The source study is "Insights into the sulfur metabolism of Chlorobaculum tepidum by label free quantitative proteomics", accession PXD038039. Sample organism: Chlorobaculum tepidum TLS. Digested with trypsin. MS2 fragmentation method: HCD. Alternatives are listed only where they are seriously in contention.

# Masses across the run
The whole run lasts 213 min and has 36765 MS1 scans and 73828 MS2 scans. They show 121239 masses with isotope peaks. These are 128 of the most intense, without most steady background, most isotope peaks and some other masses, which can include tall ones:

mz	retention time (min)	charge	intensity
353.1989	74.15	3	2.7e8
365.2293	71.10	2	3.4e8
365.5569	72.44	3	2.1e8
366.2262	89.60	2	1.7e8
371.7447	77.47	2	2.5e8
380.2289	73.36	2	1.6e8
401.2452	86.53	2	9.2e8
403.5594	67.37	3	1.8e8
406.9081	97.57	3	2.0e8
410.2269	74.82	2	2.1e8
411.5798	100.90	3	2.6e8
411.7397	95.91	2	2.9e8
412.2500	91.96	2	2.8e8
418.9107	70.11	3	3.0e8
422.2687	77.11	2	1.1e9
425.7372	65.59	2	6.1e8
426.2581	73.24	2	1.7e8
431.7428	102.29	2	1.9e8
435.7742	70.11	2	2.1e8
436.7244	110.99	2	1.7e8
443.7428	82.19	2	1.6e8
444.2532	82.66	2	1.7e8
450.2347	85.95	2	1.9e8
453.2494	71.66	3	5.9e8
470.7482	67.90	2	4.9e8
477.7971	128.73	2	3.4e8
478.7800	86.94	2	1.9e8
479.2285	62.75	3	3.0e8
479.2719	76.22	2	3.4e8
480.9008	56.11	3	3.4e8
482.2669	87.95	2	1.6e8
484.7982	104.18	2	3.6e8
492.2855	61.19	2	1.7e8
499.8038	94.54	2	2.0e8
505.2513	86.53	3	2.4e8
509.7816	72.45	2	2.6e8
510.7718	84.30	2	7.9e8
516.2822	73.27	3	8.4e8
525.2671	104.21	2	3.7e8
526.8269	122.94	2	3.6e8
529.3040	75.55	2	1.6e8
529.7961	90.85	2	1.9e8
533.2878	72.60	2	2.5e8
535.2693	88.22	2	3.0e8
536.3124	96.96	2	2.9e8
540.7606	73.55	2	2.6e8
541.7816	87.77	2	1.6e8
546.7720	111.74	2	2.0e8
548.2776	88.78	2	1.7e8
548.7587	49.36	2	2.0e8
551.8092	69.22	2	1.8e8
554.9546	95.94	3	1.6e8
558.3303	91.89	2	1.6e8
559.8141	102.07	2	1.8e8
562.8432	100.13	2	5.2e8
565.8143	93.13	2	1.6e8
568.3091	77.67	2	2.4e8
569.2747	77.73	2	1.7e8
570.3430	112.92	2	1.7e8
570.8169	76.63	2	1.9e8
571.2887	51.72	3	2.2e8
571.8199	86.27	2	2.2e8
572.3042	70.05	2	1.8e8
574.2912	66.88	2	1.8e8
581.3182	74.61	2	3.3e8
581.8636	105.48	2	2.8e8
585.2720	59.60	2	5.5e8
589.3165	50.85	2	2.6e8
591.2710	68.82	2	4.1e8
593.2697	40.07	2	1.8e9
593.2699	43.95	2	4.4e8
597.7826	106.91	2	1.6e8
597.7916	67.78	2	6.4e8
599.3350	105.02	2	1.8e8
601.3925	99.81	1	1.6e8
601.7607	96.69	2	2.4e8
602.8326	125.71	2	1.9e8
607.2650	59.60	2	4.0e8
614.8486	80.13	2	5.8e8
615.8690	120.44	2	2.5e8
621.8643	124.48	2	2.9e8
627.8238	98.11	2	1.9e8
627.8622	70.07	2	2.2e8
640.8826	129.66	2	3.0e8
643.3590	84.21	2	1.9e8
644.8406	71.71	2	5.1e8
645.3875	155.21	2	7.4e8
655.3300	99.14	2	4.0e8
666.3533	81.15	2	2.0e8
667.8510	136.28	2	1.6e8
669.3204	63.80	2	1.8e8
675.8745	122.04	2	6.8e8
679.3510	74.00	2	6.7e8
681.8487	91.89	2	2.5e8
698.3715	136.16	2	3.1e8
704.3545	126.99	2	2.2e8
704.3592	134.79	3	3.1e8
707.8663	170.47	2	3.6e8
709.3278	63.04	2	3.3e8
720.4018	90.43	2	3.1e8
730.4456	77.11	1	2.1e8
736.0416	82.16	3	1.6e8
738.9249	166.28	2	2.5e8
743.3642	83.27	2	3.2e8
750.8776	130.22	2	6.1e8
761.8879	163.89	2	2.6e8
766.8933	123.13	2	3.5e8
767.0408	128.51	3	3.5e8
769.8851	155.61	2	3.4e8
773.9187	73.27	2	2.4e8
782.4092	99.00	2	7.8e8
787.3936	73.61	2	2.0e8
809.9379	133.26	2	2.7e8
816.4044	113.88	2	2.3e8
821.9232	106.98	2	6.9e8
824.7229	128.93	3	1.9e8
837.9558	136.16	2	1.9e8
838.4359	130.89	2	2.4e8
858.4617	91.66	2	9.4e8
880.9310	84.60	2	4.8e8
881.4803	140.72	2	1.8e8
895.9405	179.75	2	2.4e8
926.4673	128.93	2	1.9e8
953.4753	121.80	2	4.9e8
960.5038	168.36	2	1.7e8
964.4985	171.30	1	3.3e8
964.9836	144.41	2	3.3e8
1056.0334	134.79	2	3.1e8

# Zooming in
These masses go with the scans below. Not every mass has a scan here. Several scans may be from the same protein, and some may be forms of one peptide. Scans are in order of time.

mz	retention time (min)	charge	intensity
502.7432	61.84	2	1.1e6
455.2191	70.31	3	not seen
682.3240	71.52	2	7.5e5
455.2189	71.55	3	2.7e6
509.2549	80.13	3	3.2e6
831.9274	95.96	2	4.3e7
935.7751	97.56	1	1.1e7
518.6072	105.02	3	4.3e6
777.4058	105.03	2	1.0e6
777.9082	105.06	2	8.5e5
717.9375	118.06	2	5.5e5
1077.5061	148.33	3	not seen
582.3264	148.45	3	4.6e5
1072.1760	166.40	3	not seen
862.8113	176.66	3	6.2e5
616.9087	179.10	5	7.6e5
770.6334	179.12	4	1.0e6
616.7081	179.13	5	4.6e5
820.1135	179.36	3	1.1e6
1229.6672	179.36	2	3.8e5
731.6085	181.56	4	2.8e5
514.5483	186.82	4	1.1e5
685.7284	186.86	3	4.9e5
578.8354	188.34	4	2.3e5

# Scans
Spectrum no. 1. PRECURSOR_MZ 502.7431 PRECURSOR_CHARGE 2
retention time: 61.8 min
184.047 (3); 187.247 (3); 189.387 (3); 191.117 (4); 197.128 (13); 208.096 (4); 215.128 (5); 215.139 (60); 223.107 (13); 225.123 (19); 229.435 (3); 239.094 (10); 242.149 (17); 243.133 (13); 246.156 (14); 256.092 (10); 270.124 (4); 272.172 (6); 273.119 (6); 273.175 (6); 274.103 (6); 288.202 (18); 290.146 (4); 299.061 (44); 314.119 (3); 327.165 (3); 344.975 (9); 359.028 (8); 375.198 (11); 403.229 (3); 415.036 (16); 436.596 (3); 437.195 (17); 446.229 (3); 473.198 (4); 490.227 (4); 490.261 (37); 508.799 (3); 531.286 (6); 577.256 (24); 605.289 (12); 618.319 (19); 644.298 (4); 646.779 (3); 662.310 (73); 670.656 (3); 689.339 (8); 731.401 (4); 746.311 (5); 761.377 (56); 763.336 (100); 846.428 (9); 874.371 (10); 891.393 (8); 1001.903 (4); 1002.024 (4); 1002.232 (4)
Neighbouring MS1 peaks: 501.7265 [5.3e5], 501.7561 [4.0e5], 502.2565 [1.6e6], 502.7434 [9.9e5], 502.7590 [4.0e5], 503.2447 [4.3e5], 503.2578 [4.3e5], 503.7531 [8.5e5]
Best match: IQWSDEAR (99%)
Matched peaks: 225.123 b2-17 | 242.149 b2 | 246.156 y2 | 375.198 y3 | 437.195 y7-18^2 | 473.198 y4-17 | 490.227 y4 | 577.256 y5 | 746.311 y6-17 | 763.336 y6 | 874.371 y7-17 | 891.393 y7
Another precursor seems to contribute: EIVGDSIDR, 2+, precursor 502.26. Ions: 243.133 b2 | 290.146 y2 | 403.229 y3 | 490.261 y4 | 605.289 y5 | 662.310 y6 | 761.377 y7

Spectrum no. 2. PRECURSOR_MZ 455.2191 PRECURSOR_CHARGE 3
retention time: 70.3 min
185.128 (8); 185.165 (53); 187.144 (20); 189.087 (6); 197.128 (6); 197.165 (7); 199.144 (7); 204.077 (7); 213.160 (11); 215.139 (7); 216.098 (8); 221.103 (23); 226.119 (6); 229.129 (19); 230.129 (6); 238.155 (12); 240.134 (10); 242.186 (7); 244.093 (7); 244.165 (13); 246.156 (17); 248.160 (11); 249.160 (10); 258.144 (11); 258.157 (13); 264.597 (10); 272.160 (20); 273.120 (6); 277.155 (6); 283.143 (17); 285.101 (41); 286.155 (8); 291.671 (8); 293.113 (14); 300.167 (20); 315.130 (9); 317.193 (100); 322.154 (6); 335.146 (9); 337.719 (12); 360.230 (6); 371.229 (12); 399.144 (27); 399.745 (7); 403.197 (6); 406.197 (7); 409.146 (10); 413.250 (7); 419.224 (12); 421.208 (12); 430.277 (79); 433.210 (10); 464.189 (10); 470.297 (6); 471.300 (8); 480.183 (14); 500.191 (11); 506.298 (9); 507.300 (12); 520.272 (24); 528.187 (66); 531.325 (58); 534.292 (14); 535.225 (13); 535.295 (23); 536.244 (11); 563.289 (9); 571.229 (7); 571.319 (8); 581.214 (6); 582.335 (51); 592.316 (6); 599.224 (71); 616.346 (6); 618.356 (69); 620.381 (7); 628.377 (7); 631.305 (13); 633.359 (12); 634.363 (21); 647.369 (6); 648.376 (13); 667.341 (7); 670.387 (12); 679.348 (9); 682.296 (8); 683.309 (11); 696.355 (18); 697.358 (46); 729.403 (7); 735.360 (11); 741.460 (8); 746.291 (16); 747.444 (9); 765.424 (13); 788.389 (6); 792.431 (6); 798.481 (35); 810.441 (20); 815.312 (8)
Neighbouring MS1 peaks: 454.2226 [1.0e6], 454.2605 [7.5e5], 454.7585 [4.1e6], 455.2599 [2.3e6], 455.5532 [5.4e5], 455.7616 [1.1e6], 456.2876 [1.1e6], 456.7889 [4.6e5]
Best match: M[Oxidation]HNEAFSTIAAR (99%)
Matched peaks: 221.103 b2-64 | 229.129 y2-17 | 246.156 y2 | 264.597 b4^2 | 285.101 b2 | 300.167 y3-17 | 315.130 internal-NEA | 317.193 y3 | 335.146 b3-64 | 399.144 b3 | 413.250 y4-17 | 430.277 y4 | 464.189 b4-64 | 500.191 a4 | 528.187 b4 | 531.325 y5 | 535.225 b5-64 | 571.229 a5 | 581.214 b5-18 | 599.224 b5 | 618.356 y6 | 682.296 b6-64 | 746.291 b6 | 765.424 y7 | 815.312 b7-18

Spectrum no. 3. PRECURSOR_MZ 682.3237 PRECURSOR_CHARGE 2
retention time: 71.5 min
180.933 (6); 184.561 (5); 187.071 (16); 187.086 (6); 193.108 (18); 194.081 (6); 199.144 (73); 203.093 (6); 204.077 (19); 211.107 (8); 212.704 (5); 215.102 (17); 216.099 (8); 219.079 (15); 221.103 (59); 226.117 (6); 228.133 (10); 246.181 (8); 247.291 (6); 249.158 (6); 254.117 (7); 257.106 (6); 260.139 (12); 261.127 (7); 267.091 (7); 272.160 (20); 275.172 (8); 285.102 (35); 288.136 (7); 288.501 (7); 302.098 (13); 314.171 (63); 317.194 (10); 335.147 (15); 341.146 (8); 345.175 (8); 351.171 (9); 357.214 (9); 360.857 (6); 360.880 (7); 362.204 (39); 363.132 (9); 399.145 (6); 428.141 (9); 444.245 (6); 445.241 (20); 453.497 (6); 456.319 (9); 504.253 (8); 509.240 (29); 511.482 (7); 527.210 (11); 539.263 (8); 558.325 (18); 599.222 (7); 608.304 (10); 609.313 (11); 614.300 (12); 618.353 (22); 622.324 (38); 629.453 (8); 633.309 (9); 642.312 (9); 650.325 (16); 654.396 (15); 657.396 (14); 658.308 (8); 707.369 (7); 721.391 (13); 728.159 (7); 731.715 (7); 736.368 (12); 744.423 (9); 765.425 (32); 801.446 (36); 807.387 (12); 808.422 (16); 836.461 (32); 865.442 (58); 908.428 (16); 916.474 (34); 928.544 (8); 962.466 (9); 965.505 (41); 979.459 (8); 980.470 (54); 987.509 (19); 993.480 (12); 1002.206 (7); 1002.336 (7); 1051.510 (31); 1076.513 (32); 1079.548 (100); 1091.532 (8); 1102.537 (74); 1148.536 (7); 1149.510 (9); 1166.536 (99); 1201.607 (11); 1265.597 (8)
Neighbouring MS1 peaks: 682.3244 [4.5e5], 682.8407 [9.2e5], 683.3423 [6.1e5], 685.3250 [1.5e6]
The same neutral mass as scan 2, in a different charge state. Recurring here: scan 2's b2, b3, b5, y3, y6 and y7.
Best match: M[Oxidation]HNEAFSTIAAR (99%)
Matched peaks: 221.103 b2-64 | 257.106 a2 | 267.091 b2-18 | 285.102 b2 | 317.194 y3 | 335.147 b3-64 | 399.145 b3 | 599.222 b5 | 618.353 y6 | 650.325 p-64^2 | 765.425 y7 | 836.461 y8 | 965.505 y9 | 1079.548 y10
Another precursor seems to contribute: VVDADGSVLM[Oxidation]SQK, 2+, precursor 682.84. Ions: 199.144 b2 | 275.172 y2 | 314.171 b3 | 362.204 y3 | 509.240 y4 | 622.324 y5 | 721.391 y6 | 808.422 y7 | 865.442 y8 | 980.470 y9 | 1051.510 y10 | 1166.536 y11 | 1265.597 y12

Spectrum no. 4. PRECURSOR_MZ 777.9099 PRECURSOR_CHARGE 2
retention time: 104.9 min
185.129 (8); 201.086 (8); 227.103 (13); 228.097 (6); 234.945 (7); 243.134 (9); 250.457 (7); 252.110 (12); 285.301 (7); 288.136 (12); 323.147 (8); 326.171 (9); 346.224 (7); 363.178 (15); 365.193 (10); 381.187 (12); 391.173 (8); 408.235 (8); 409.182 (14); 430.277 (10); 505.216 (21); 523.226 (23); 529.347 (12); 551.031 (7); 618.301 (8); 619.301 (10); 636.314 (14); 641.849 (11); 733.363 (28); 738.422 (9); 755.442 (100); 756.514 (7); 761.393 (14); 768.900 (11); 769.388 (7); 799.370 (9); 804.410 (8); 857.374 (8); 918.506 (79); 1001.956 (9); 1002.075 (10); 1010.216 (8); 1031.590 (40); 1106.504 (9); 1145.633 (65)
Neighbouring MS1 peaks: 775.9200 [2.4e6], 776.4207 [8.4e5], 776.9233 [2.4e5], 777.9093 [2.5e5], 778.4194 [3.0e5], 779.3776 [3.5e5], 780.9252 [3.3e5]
Best match: EAAHNLYPEVAALR via the M+1 peak (99%)
Matched peaks: 185.129 internal-AL | 201.086 b2 | 227.103 internal-PE | 252.110 internal-HN | 323.147 internal-AHN | 326.171 internal-PEV | 365.193 internal-HNL | 381.187 a4 | 391.173 b4-18 | 409.182 b4 | 430.277 y4 | 505.216 b5-18 | 523.226 b5 | 529.347 y5 | 618.301 b6-18 | 619.301 b6-18 13C | 636.314 b6 | 641.849 y11^2 | 738.422 y7-17 | 755.442 y7 | 768.900 p-17^2 | 799.370 b7 | 918.506 y8 | 1031.590 y9 | 1145.633 y10

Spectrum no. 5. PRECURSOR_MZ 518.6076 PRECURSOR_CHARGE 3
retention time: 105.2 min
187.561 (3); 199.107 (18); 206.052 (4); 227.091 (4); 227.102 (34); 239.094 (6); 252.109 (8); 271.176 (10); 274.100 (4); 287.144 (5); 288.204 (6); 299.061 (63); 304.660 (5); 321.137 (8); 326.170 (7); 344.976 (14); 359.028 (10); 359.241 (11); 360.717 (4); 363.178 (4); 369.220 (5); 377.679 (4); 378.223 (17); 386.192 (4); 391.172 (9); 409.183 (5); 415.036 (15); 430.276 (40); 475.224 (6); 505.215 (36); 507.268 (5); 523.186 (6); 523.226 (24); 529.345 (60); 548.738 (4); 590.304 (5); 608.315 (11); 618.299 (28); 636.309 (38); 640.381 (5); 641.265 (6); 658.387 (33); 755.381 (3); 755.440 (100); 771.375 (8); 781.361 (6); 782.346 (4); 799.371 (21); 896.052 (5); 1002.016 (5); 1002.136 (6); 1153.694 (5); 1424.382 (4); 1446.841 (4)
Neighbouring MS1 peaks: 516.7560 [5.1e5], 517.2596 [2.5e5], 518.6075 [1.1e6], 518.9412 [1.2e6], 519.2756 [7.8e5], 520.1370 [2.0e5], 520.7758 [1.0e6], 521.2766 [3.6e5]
Best match: EAAHNLYPEVAALR (99%)
Matched peaks: 199.107 internal-PE-28 | 227.102 internal-PE | 252.109 internal-HN | 271.176 y2-17 | 288.204 y2 | 326.170 internal-PEV | 359.241 y3 | 369.220 y7-18^2 | 378.223 y7^2 | 391.172 b4-18 | 409.183 b4 | 430.276 y4 | 505.215 b5-18 | 523.226 b5 | 529.345 y5 | 608.315 a6 | 618.299 b6-18 | 636.309 b6 | 640.381 y6-18 | 658.387 y6 | 755.440 y7 | 771.375 a7 | 781.361 b7-18 | 782.346 b7-17 | 799.371 b7

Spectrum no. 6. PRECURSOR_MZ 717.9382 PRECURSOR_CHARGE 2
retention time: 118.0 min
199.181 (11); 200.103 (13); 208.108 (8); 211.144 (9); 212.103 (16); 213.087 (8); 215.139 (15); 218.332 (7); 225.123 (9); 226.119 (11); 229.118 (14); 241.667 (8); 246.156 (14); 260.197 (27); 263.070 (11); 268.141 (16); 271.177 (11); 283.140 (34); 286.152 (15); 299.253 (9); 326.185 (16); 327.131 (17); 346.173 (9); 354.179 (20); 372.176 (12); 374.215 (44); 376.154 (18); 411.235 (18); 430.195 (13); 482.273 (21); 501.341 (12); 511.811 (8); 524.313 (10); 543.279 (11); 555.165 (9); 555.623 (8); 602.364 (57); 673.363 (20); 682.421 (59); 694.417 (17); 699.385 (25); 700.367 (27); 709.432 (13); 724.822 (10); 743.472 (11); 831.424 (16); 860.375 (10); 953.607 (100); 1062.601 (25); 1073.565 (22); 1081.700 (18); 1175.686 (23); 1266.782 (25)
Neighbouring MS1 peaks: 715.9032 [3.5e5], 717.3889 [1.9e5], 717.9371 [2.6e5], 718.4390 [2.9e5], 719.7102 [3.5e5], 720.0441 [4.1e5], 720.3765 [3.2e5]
Best match: APGGAKPLIEAGLLK (99%)
Matched peaks: 208.108 b3-18 | 211.144 internal-PL | 212.103 internal-PGG | 226.119 b3 | 260.197 y2 | 283.140 b4 | 326.185 a5 | 354.179 b5 | 411.235 internal-PGGAK | 482.273 b6 | 501.341 y5 | 524.313 internal-PLIEA | 682.421 y14^2 | 709.432 p-17^2 | 743.472 y7 | 953.607 y9 | 1062.601 b12 | 1081.700 y10 | 1175.686 b13 | 1266.782 y13

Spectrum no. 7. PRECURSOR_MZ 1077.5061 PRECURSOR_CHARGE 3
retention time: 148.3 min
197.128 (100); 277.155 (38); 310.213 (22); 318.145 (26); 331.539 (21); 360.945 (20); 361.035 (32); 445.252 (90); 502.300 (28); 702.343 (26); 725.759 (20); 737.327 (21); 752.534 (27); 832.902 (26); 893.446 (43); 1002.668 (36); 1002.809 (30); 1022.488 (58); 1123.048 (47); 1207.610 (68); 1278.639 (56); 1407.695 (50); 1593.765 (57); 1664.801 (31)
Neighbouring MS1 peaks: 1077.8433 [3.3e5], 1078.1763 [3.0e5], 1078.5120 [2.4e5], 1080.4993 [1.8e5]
Best match: GYPVLYNDPAM[Oxidation]TDLAWEAGKEYLGDGNVR (90%)
Matched peaks: 197.128 internal-PV | 277.155 internal-LY | 310.213 internal-PVL | 318.145 b3 | 445.252 y4 | 702.343 internal-PVLYND | 832.902 y15^2 | 893.446 y8 | 1022.488 y9 | 1207.610 y11 | 1278.639 y12 | 1407.695 y13 | 1593.765 y14 | 1664.801 y15

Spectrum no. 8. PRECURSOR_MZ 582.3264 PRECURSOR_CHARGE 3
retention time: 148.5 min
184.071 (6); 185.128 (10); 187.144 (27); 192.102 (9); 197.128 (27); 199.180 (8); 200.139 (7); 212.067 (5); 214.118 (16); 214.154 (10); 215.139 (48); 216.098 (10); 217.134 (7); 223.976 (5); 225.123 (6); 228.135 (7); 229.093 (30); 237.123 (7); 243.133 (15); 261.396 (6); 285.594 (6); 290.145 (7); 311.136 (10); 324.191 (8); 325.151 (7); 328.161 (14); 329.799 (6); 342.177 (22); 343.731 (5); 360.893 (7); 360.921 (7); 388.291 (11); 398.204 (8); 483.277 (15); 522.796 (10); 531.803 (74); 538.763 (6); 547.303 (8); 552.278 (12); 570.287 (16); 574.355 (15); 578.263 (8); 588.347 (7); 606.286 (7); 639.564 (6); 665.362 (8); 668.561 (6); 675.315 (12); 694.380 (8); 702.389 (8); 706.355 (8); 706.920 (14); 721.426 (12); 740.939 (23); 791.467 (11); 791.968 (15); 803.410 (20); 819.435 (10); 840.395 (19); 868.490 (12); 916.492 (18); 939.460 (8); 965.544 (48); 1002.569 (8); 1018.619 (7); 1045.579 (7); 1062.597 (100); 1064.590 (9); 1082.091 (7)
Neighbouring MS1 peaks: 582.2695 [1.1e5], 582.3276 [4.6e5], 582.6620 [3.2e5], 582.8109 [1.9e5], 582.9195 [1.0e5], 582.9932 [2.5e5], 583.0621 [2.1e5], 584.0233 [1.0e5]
Best match: ELVNNLPPFFADKIK (99%)
Matched peaks: 200.139 internal-NL-28 | 214.118 internal-VN | 215.139 a2 | 225.123 b2-18 | 228.135 internal-NL | 229.093 internal-NN | 243.133 b2 | 324.191 b3-18 | 328.161 internal-VNN | 342.177 internal-NNL | 388.291 y3 | 483.277 y8^2 | 522.796 y9-18^2 | 531.803 y9^2 | 552.278 b5-18 | 570.287 b5 | 574.355 y5 | 578.263 internal-PFFAD | 588.347 y10^2 | 665.362 b6-18 | 675.315 internal-PPFFAD | 702.389 y12^2 | 706.355 internal-PFFADK | 721.426 y6 | 868.490 y7 | 965.544 y8 | 1045.579 y9-17 | 1062.597 y9

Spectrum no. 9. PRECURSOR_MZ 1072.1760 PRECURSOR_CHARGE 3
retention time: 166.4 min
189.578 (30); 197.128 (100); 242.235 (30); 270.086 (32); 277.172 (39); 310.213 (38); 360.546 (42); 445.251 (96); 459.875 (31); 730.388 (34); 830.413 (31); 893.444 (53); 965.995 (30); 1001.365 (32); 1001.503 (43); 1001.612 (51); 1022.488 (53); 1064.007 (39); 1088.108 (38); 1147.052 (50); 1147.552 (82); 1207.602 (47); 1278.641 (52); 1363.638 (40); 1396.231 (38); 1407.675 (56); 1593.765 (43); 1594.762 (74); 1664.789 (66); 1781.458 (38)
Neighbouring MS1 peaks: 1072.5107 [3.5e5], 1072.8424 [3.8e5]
Against scan 7, the neutral mass is about 15.99 Da lighter. The peaks in common include scan 7's y4, y8, y9, y11, y12, y13, y14 and y15.
Best match: GYPVLYNDPAMTDLAWEAGKEYLGDGNVR (90%)
Matched peaks: 310.213 internal-PVL | 445.251 y4 | 730.388 y7 | 893.444 y8 | 1022.488 y9 | 1147.052 y21^2 | 1147.552 y21^2 13C | 1207.602 y11 | 1278.641 y12 | 1407.675 y13 | 1593.765 y14 | 1594.762 y14 13C | 1664.789 y15

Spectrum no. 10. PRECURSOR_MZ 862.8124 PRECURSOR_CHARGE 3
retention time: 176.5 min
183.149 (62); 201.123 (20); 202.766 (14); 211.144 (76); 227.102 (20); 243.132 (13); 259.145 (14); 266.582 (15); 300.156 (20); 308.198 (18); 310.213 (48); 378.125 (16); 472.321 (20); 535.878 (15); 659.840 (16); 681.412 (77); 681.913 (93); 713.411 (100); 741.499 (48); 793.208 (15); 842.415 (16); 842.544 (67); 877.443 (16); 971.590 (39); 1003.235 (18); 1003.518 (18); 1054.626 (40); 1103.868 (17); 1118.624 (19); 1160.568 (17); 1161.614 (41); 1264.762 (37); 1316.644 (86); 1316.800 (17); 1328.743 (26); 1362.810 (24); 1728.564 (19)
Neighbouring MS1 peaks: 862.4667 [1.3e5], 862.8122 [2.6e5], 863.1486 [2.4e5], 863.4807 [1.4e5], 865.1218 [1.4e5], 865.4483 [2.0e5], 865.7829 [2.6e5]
Best match: KYLSGLGIEAEPPLM[Oxidation]ETGVIALLR (90%)
Matched peaks: 300.156 internal-GIE | 308.198 internal-PPL | 472.321 y4 | 681.412 y13-64^2 | 681.913 y13-64^2 13C | 713.411 y13^2 | 741.499 y7 | 842.544 y8 | 971.590 y9 | 1054.626 y10-64 | 1118.624 y10 | 1161.614 b11 | 1264.762 y12-64

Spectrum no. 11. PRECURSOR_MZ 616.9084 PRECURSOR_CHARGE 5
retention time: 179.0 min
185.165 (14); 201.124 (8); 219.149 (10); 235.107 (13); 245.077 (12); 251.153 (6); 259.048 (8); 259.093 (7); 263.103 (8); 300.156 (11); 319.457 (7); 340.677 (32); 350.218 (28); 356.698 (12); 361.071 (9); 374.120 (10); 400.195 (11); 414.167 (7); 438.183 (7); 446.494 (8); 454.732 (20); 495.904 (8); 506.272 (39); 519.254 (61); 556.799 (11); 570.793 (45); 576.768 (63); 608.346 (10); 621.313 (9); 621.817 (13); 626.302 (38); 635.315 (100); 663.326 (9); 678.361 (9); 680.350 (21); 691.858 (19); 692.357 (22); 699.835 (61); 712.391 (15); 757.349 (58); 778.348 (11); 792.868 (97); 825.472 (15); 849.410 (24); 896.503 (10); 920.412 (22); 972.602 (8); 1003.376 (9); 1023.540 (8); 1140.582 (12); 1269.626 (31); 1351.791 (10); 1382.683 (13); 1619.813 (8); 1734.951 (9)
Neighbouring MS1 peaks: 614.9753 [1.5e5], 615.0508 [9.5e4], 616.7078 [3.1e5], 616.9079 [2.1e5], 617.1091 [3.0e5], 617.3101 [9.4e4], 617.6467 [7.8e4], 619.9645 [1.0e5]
Best match: VIHPHQIADEEIIADFVDEIDEGYRR via the M+1 peak (99%)
Matched peaks: 185.165 a2 | 235.107 internal-DF-28 | 245.077 internal-DE | 259.093 internal-EE | 263.103 internal-DF | 300.156 internal-IAD | 340.677 y5^2 | 350.218 b3 | 356.698 b6^2 | 374.120 internal-DEE | 454.732 y7^2 | 506.272 b9^2 | 519.254 y8^2 | 570.793 b10^2 | 576.768 y9^2 | 626.302 y10^2 | 635.315 b11^2 | 663.326 y5-17 | 680.350 y5 | 691.858 b12^2 | 692.357 b12^2 13C | 699.835 y11^2 | 712.391 b6 | 757.349 y12^2 | 778.348 y6-17 | 792.868 y13^2 | 825.472 b7 | 849.410 y14^2 | 896.503 b8 | 1140.582 b10 | 1269.626 b11

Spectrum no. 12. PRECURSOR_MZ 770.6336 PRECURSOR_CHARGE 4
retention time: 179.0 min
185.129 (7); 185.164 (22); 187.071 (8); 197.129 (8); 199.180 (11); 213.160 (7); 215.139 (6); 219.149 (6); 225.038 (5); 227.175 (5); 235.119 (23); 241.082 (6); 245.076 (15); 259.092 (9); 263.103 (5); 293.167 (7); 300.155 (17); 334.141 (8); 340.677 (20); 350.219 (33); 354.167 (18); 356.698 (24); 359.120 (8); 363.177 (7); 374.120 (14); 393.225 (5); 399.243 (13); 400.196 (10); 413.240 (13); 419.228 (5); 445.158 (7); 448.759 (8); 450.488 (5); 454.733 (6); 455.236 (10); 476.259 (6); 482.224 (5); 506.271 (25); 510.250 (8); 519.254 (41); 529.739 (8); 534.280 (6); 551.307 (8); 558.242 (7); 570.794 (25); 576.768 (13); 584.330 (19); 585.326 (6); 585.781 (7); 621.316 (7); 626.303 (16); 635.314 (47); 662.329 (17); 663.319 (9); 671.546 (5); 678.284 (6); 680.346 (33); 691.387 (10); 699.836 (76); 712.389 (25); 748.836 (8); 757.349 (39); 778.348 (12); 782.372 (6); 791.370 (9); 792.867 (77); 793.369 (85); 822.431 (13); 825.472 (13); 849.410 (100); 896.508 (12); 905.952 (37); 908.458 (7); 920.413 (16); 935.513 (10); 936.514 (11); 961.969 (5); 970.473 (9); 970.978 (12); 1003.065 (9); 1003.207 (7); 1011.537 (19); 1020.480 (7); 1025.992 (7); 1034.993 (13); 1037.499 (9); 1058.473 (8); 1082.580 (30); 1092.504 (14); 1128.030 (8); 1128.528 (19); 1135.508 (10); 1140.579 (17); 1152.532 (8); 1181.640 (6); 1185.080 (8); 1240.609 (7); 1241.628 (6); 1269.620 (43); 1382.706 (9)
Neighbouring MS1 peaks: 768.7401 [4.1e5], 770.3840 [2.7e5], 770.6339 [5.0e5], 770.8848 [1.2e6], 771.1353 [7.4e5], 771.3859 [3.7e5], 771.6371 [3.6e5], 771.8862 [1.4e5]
Best match: VIHPHQIADEEIIADFVDEIDEGYRR (99%)
Matched peaks: 185.129 internal-IA | 185.164 a2 | 187.071 internal-AD | 199.180 internal-II-28 | 213.160 b2 | 227.175 internal-II | 235.119 internal-HP | 241.082 internal-EE-18 | 245.076 internal-DE | 259.092 internal-EE | 263.103 internal-DF | 300.155 internal-IAD | 334.141 internal-ADF | 340.677 y5^2 | 350.219 b3 | 356.698 b6^2 | 363.177 internal-PHQ | 374.120 internal-DEE | 413.240 b7^2 | 445.158 internal-ADEE | 448.759 b8^2 | 454.733 y7^2 | 476.259 internal-PHQI | 506.271 b9^2 | 510.250 y8-18^2 | 519.254 y8^2 | 534.280 y4-17 | 551.307 y4 | 570.794 b10^2 | 576.768 y9^2 | 584.330 b5 | 626.303 y10^2 | 635.314 b11^2 | 662.329 internal-PHQIAD | 663.319 y5-17 | 680.346 y5 | 699.836 y11^2 | 712.389 b6 | 748.836 y12-17^2 | 757.349 y12^2 | 778.348 y6-17 | 792.867 y13^2 | 793.369 y13^2 13C | 825.472 b7 | 849.410 y14^2 | 896.508 b8 | 905.952 y15^2 | 908.458 y7 | 961.969 y16-17^2 | 970.473 y16^2 | 970.978 y16^2 13C | 1011.537 b9 | 1020.480 y8-17 | 1025.992 y17-18^2 | 1034.993 y17^2 | 1037.499 y8 | 1092.504 y18^2 | 1128.030 y19^2 | 1128.528 y19^2 13C | 1135.508 y9-17 | 1140.579 b10 | 1152.532 y9 | 1241.628 a11 | 1269.620 b11 | 1382.706 b12

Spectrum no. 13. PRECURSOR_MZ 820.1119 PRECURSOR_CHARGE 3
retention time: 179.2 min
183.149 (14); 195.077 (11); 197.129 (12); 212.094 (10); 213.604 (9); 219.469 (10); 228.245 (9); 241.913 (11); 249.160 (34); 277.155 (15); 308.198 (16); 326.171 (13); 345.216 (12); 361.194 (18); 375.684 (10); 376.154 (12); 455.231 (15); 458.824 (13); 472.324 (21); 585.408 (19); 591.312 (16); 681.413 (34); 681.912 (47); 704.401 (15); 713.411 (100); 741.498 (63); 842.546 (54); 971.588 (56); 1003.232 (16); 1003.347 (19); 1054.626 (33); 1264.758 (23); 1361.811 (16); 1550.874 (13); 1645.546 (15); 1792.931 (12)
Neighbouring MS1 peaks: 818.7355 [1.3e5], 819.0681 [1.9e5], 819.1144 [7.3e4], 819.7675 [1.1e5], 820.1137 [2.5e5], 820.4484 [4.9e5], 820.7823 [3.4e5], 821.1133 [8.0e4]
Compared with scan 10, this peptide measures about 128.10 Da lighter. The peaks in common include that scan's y4, y7, y8, y9 and y13^2.
Best match: YLSGLGIEAEPPLM[Oxidation]ETGVIALLR (90%)
Matched peaks: 249.160 a2 | 277.155 b2 | 308.198 internal-PPL | 455.231 internal-PPLM[Oxidation] | 472.324 y4 | 585.408 y5 | 591.312 b6 | 681.413 y13-64^2 | 681.912 y13-64^2 13C | 704.401 b7 | 713.411 y13^2 | 741.498 y7 | 842.546 y8 | 971.588 y9 | 1054.626 y10-64 | 1264.758 y12-64 | 1361.811 y13-64

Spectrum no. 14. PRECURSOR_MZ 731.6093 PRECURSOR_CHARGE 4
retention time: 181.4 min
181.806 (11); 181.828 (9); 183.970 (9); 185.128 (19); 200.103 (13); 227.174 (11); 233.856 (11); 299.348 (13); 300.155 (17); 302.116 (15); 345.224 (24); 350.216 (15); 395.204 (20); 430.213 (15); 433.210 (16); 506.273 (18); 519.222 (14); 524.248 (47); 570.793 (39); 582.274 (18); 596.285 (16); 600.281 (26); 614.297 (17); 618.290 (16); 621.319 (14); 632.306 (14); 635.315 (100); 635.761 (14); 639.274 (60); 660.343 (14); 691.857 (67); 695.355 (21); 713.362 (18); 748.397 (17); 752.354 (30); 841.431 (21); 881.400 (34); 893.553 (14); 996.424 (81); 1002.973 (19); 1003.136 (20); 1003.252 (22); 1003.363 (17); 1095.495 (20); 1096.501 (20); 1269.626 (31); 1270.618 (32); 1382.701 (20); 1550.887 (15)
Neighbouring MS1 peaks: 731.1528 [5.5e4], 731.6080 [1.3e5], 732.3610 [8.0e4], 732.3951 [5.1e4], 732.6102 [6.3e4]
Relative to scan 12, this peptide measures about 156.10 Da lighter. The peaks in common include that scan's b3, b9^2, b10^2, b11, b11^2 and b12. Moved by the same mass: that scan's y4 to 395.204 (y3 here), y5 to 524.248 (y4 here), y7 to 752.354 (y6 here), y8 to 881.400 (y7 here), y9 to 996.424 (y8 here).
Best match: VIHPHQIADEEIIADFVDEIDEGYR (99%)
Matched peaks: 185.128 internal-IA | 227.174 internal-II | 300.155 internal-IAD | 350.216 b3 | 395.204 y3 | 433.210 internal-ADFV | 506.273 b9^2 | 524.248 y4 | 570.793 b10^2 | 635.315 b11^2 | 639.274 y5 | 691.857 b12^2 | 695.355 b6-17 | 748.397 b13^2 | 752.354 y6 | 841.431 b15^2 | 881.400 y7 | 996.424 y8 | 1095.495 y9 | 1096.501 y9 13C | 1269.626 b11 | 1270.618 b11 13C | 1382.701 b12

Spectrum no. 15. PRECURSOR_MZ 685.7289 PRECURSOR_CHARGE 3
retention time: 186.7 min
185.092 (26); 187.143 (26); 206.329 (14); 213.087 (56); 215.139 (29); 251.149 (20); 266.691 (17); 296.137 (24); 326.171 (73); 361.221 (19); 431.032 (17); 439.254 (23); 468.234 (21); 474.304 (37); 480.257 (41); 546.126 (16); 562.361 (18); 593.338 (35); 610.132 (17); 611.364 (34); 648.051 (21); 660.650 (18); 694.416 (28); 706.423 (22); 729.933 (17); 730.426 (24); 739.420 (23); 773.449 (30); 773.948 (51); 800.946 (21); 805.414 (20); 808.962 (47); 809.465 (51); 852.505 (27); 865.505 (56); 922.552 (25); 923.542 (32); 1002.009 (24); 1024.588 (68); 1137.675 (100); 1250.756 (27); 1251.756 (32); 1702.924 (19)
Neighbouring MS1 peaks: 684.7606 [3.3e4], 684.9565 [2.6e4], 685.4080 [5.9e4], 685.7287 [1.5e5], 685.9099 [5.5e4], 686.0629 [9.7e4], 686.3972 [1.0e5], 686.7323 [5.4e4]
Best match: DPILASAHIITALQHLVSR (99%)
Matched peaks: 185.092 a2 | 187.143 internal-IT-28 | 213.087 b2 | 215.139 internal-IT | 251.149 internal-HI | 296.137 internal-SAH | 326.171 b3 | 361.221 y3 | 439.254 b4 | 474.304 y4 | 593.338 b12-18^2 | 611.364 y5 | 694.416 y12^2 | 729.933 y13^2 | 739.420 y6 | 773.449 y14^2 | 773.948 y14^2 13C | 805.414 b8 | 808.962 y15^2 | 809.465 y15^2 13C | 852.505 y7 | 865.505 y16^2 | 923.542 y8 | 1024.588 y9 | 1137.675 y10 | 1250.756 y11 | 1251.756 y11 13C

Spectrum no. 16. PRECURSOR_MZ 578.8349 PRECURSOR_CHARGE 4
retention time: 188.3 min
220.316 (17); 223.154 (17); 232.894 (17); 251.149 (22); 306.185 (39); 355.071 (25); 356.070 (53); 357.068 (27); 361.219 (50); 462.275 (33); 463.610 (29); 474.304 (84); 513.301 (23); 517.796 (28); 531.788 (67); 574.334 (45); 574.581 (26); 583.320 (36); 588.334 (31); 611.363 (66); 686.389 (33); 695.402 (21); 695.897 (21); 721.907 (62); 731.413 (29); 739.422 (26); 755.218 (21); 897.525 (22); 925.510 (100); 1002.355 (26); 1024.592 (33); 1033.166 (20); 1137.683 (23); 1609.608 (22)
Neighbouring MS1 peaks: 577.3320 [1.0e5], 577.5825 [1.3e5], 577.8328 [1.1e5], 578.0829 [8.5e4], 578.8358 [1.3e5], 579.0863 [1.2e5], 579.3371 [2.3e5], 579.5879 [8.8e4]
Against scan 15, the neutral mass is about 257.15 Da heavier. The peaks in common include scan 15's y3, y4, y5, y6, y9 and y10. Moved by the same mass: that scan's b3 to 583.320 (b5 here).
Best match: TRDPILASAHIITALQHLVSR (99%)
Matched peaks: 223.154 internal-HI-28 | 251.149 internal-HI | 306.185 y5^2 | 361.219 y3 | 462.275 y8^2 | 474.304 y4 | 531.788 b10^2 | 574.334 p-18^4 | 574.581 p-17^4 | 583.320 b5 | 588.334 b11^2 | 611.363 y5 | 686.389 b13-18^2 | 695.402 b13^2 | 721.907 b14-18^2 | 739.422 y6 | 925.510 b9 | 1024.592 y9 | 1137.683 y10

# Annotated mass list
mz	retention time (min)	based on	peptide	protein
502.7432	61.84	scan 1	IQWSDEAR	Protochlorophyllide oxidoreductase (Q8KCD9)
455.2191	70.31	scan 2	M[Oxidation]HNEAFSTIAAR	Peptidase, M20/M25/M40 family (Q8KDJ8)
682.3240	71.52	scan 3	M[Oxidation]HNEAFSTIAAR	Peptidase, M20/M25/M40 family (Q8KDJ8)
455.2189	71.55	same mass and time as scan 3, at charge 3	M[Oxidation]HNEAFSTIAAR	Peptidase, M20/M25/M40 family (Q8KDJ8)
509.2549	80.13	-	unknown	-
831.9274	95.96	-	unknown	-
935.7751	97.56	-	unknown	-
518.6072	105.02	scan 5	EAAHNLYPEVAALR	Peptidase, M20/M25/M40 family (Q8KDJ8)
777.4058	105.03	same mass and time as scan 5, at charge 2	EAAHNLYPEVAALR	Peptidase, M20/M25/M40 family (Q8KDJ8)
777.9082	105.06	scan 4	EAAHNLYPEVAALR via the M+1 peak	Peptidase, M20/M25/M40 family (Q8KDJ8)
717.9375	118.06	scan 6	APGGAKPLIEAGLLK	Peptidase, M20/M25/M40 family (Q8KDJ8)
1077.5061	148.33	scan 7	GYPVLYNDPAM[Oxidation]TDLAWEAGKEYLGDGNVR	Peptidase, M20/M25/M40 family (Q8KDJ8)
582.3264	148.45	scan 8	ELVNNLPPFFADKIK	Protochlorophyllide oxidoreductase (Q8KCD9)
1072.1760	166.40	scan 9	GYPVLYNDPAMTDLAWEAGKEYLGDGNVR	Peptidase, M20/M25/M40 family (Q8KDJ8)
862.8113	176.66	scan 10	KYLSGLGIEAEPPLM[Oxidation]ETGVIALLR	Peptidase, M20/M25/M40 family (Q8KDJ8)
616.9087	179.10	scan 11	VIHPHQIADEEIIADFVDEIDEGYRR via the M+1 peak	Protochlorophyllide oxidoreductase (Q8KCD9)
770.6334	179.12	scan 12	VIHPHQIADEEIIADFVDEIDEGYRR	Protochlorophyllide oxidoreductase (Q8KCD9)
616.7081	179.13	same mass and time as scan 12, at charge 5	VIHPHQIADEEIIADFVDEIDEGYRR	Protochlorophyllide oxidoreductase (Q8KCD9)
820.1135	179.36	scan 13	YLSGLGIEAEPPLM[Oxidation]ETGVIALLR	Peptidase, M20/M25/M40 family (Q8KDJ8)
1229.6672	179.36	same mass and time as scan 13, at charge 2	YLSGLGIEAEPPLM[Oxidation]ETGVIALLR	Peptidase, M20/M25/M40 family (Q8KDJ8)
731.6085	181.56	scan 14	VIHPHQIADEEIIADFVDEIDEGYR	Protochlorophyllide oxidoreductase (Q8KCD9)
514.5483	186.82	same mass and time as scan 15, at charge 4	DPILASAHIITALQHLVSR	Peptidase, M20/M25/M40 family (Q8KDJ8)
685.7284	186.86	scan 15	DPILASAHIITALQHLVSR	Peptidase, M20/M25/M40 family (Q8KDJ8)
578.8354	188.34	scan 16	TRDPILASAHIITALQHLVSR	Peptidase, M20/M25/M40 family (Q8KDJ8)

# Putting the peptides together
- Scans 1, 8, 11, 12 and 14: 4 peptides of Protochlorophyllide oxidoreductase (CT1483, Q8KCD9). These scans cover residues 130-155 and 168-190 of its 220 residues.
- Scans 2, 3, 4, 5, 6, 7, 9, 10, 13, 15 and 16: 8 peptides of Peptidase, M20/M25/M40 family (CT1052, Q8KDJ8). These scans cover residues 1-12, 15-28, 50-73, 154-168, 220-240 and 311-339 of its 406 residues.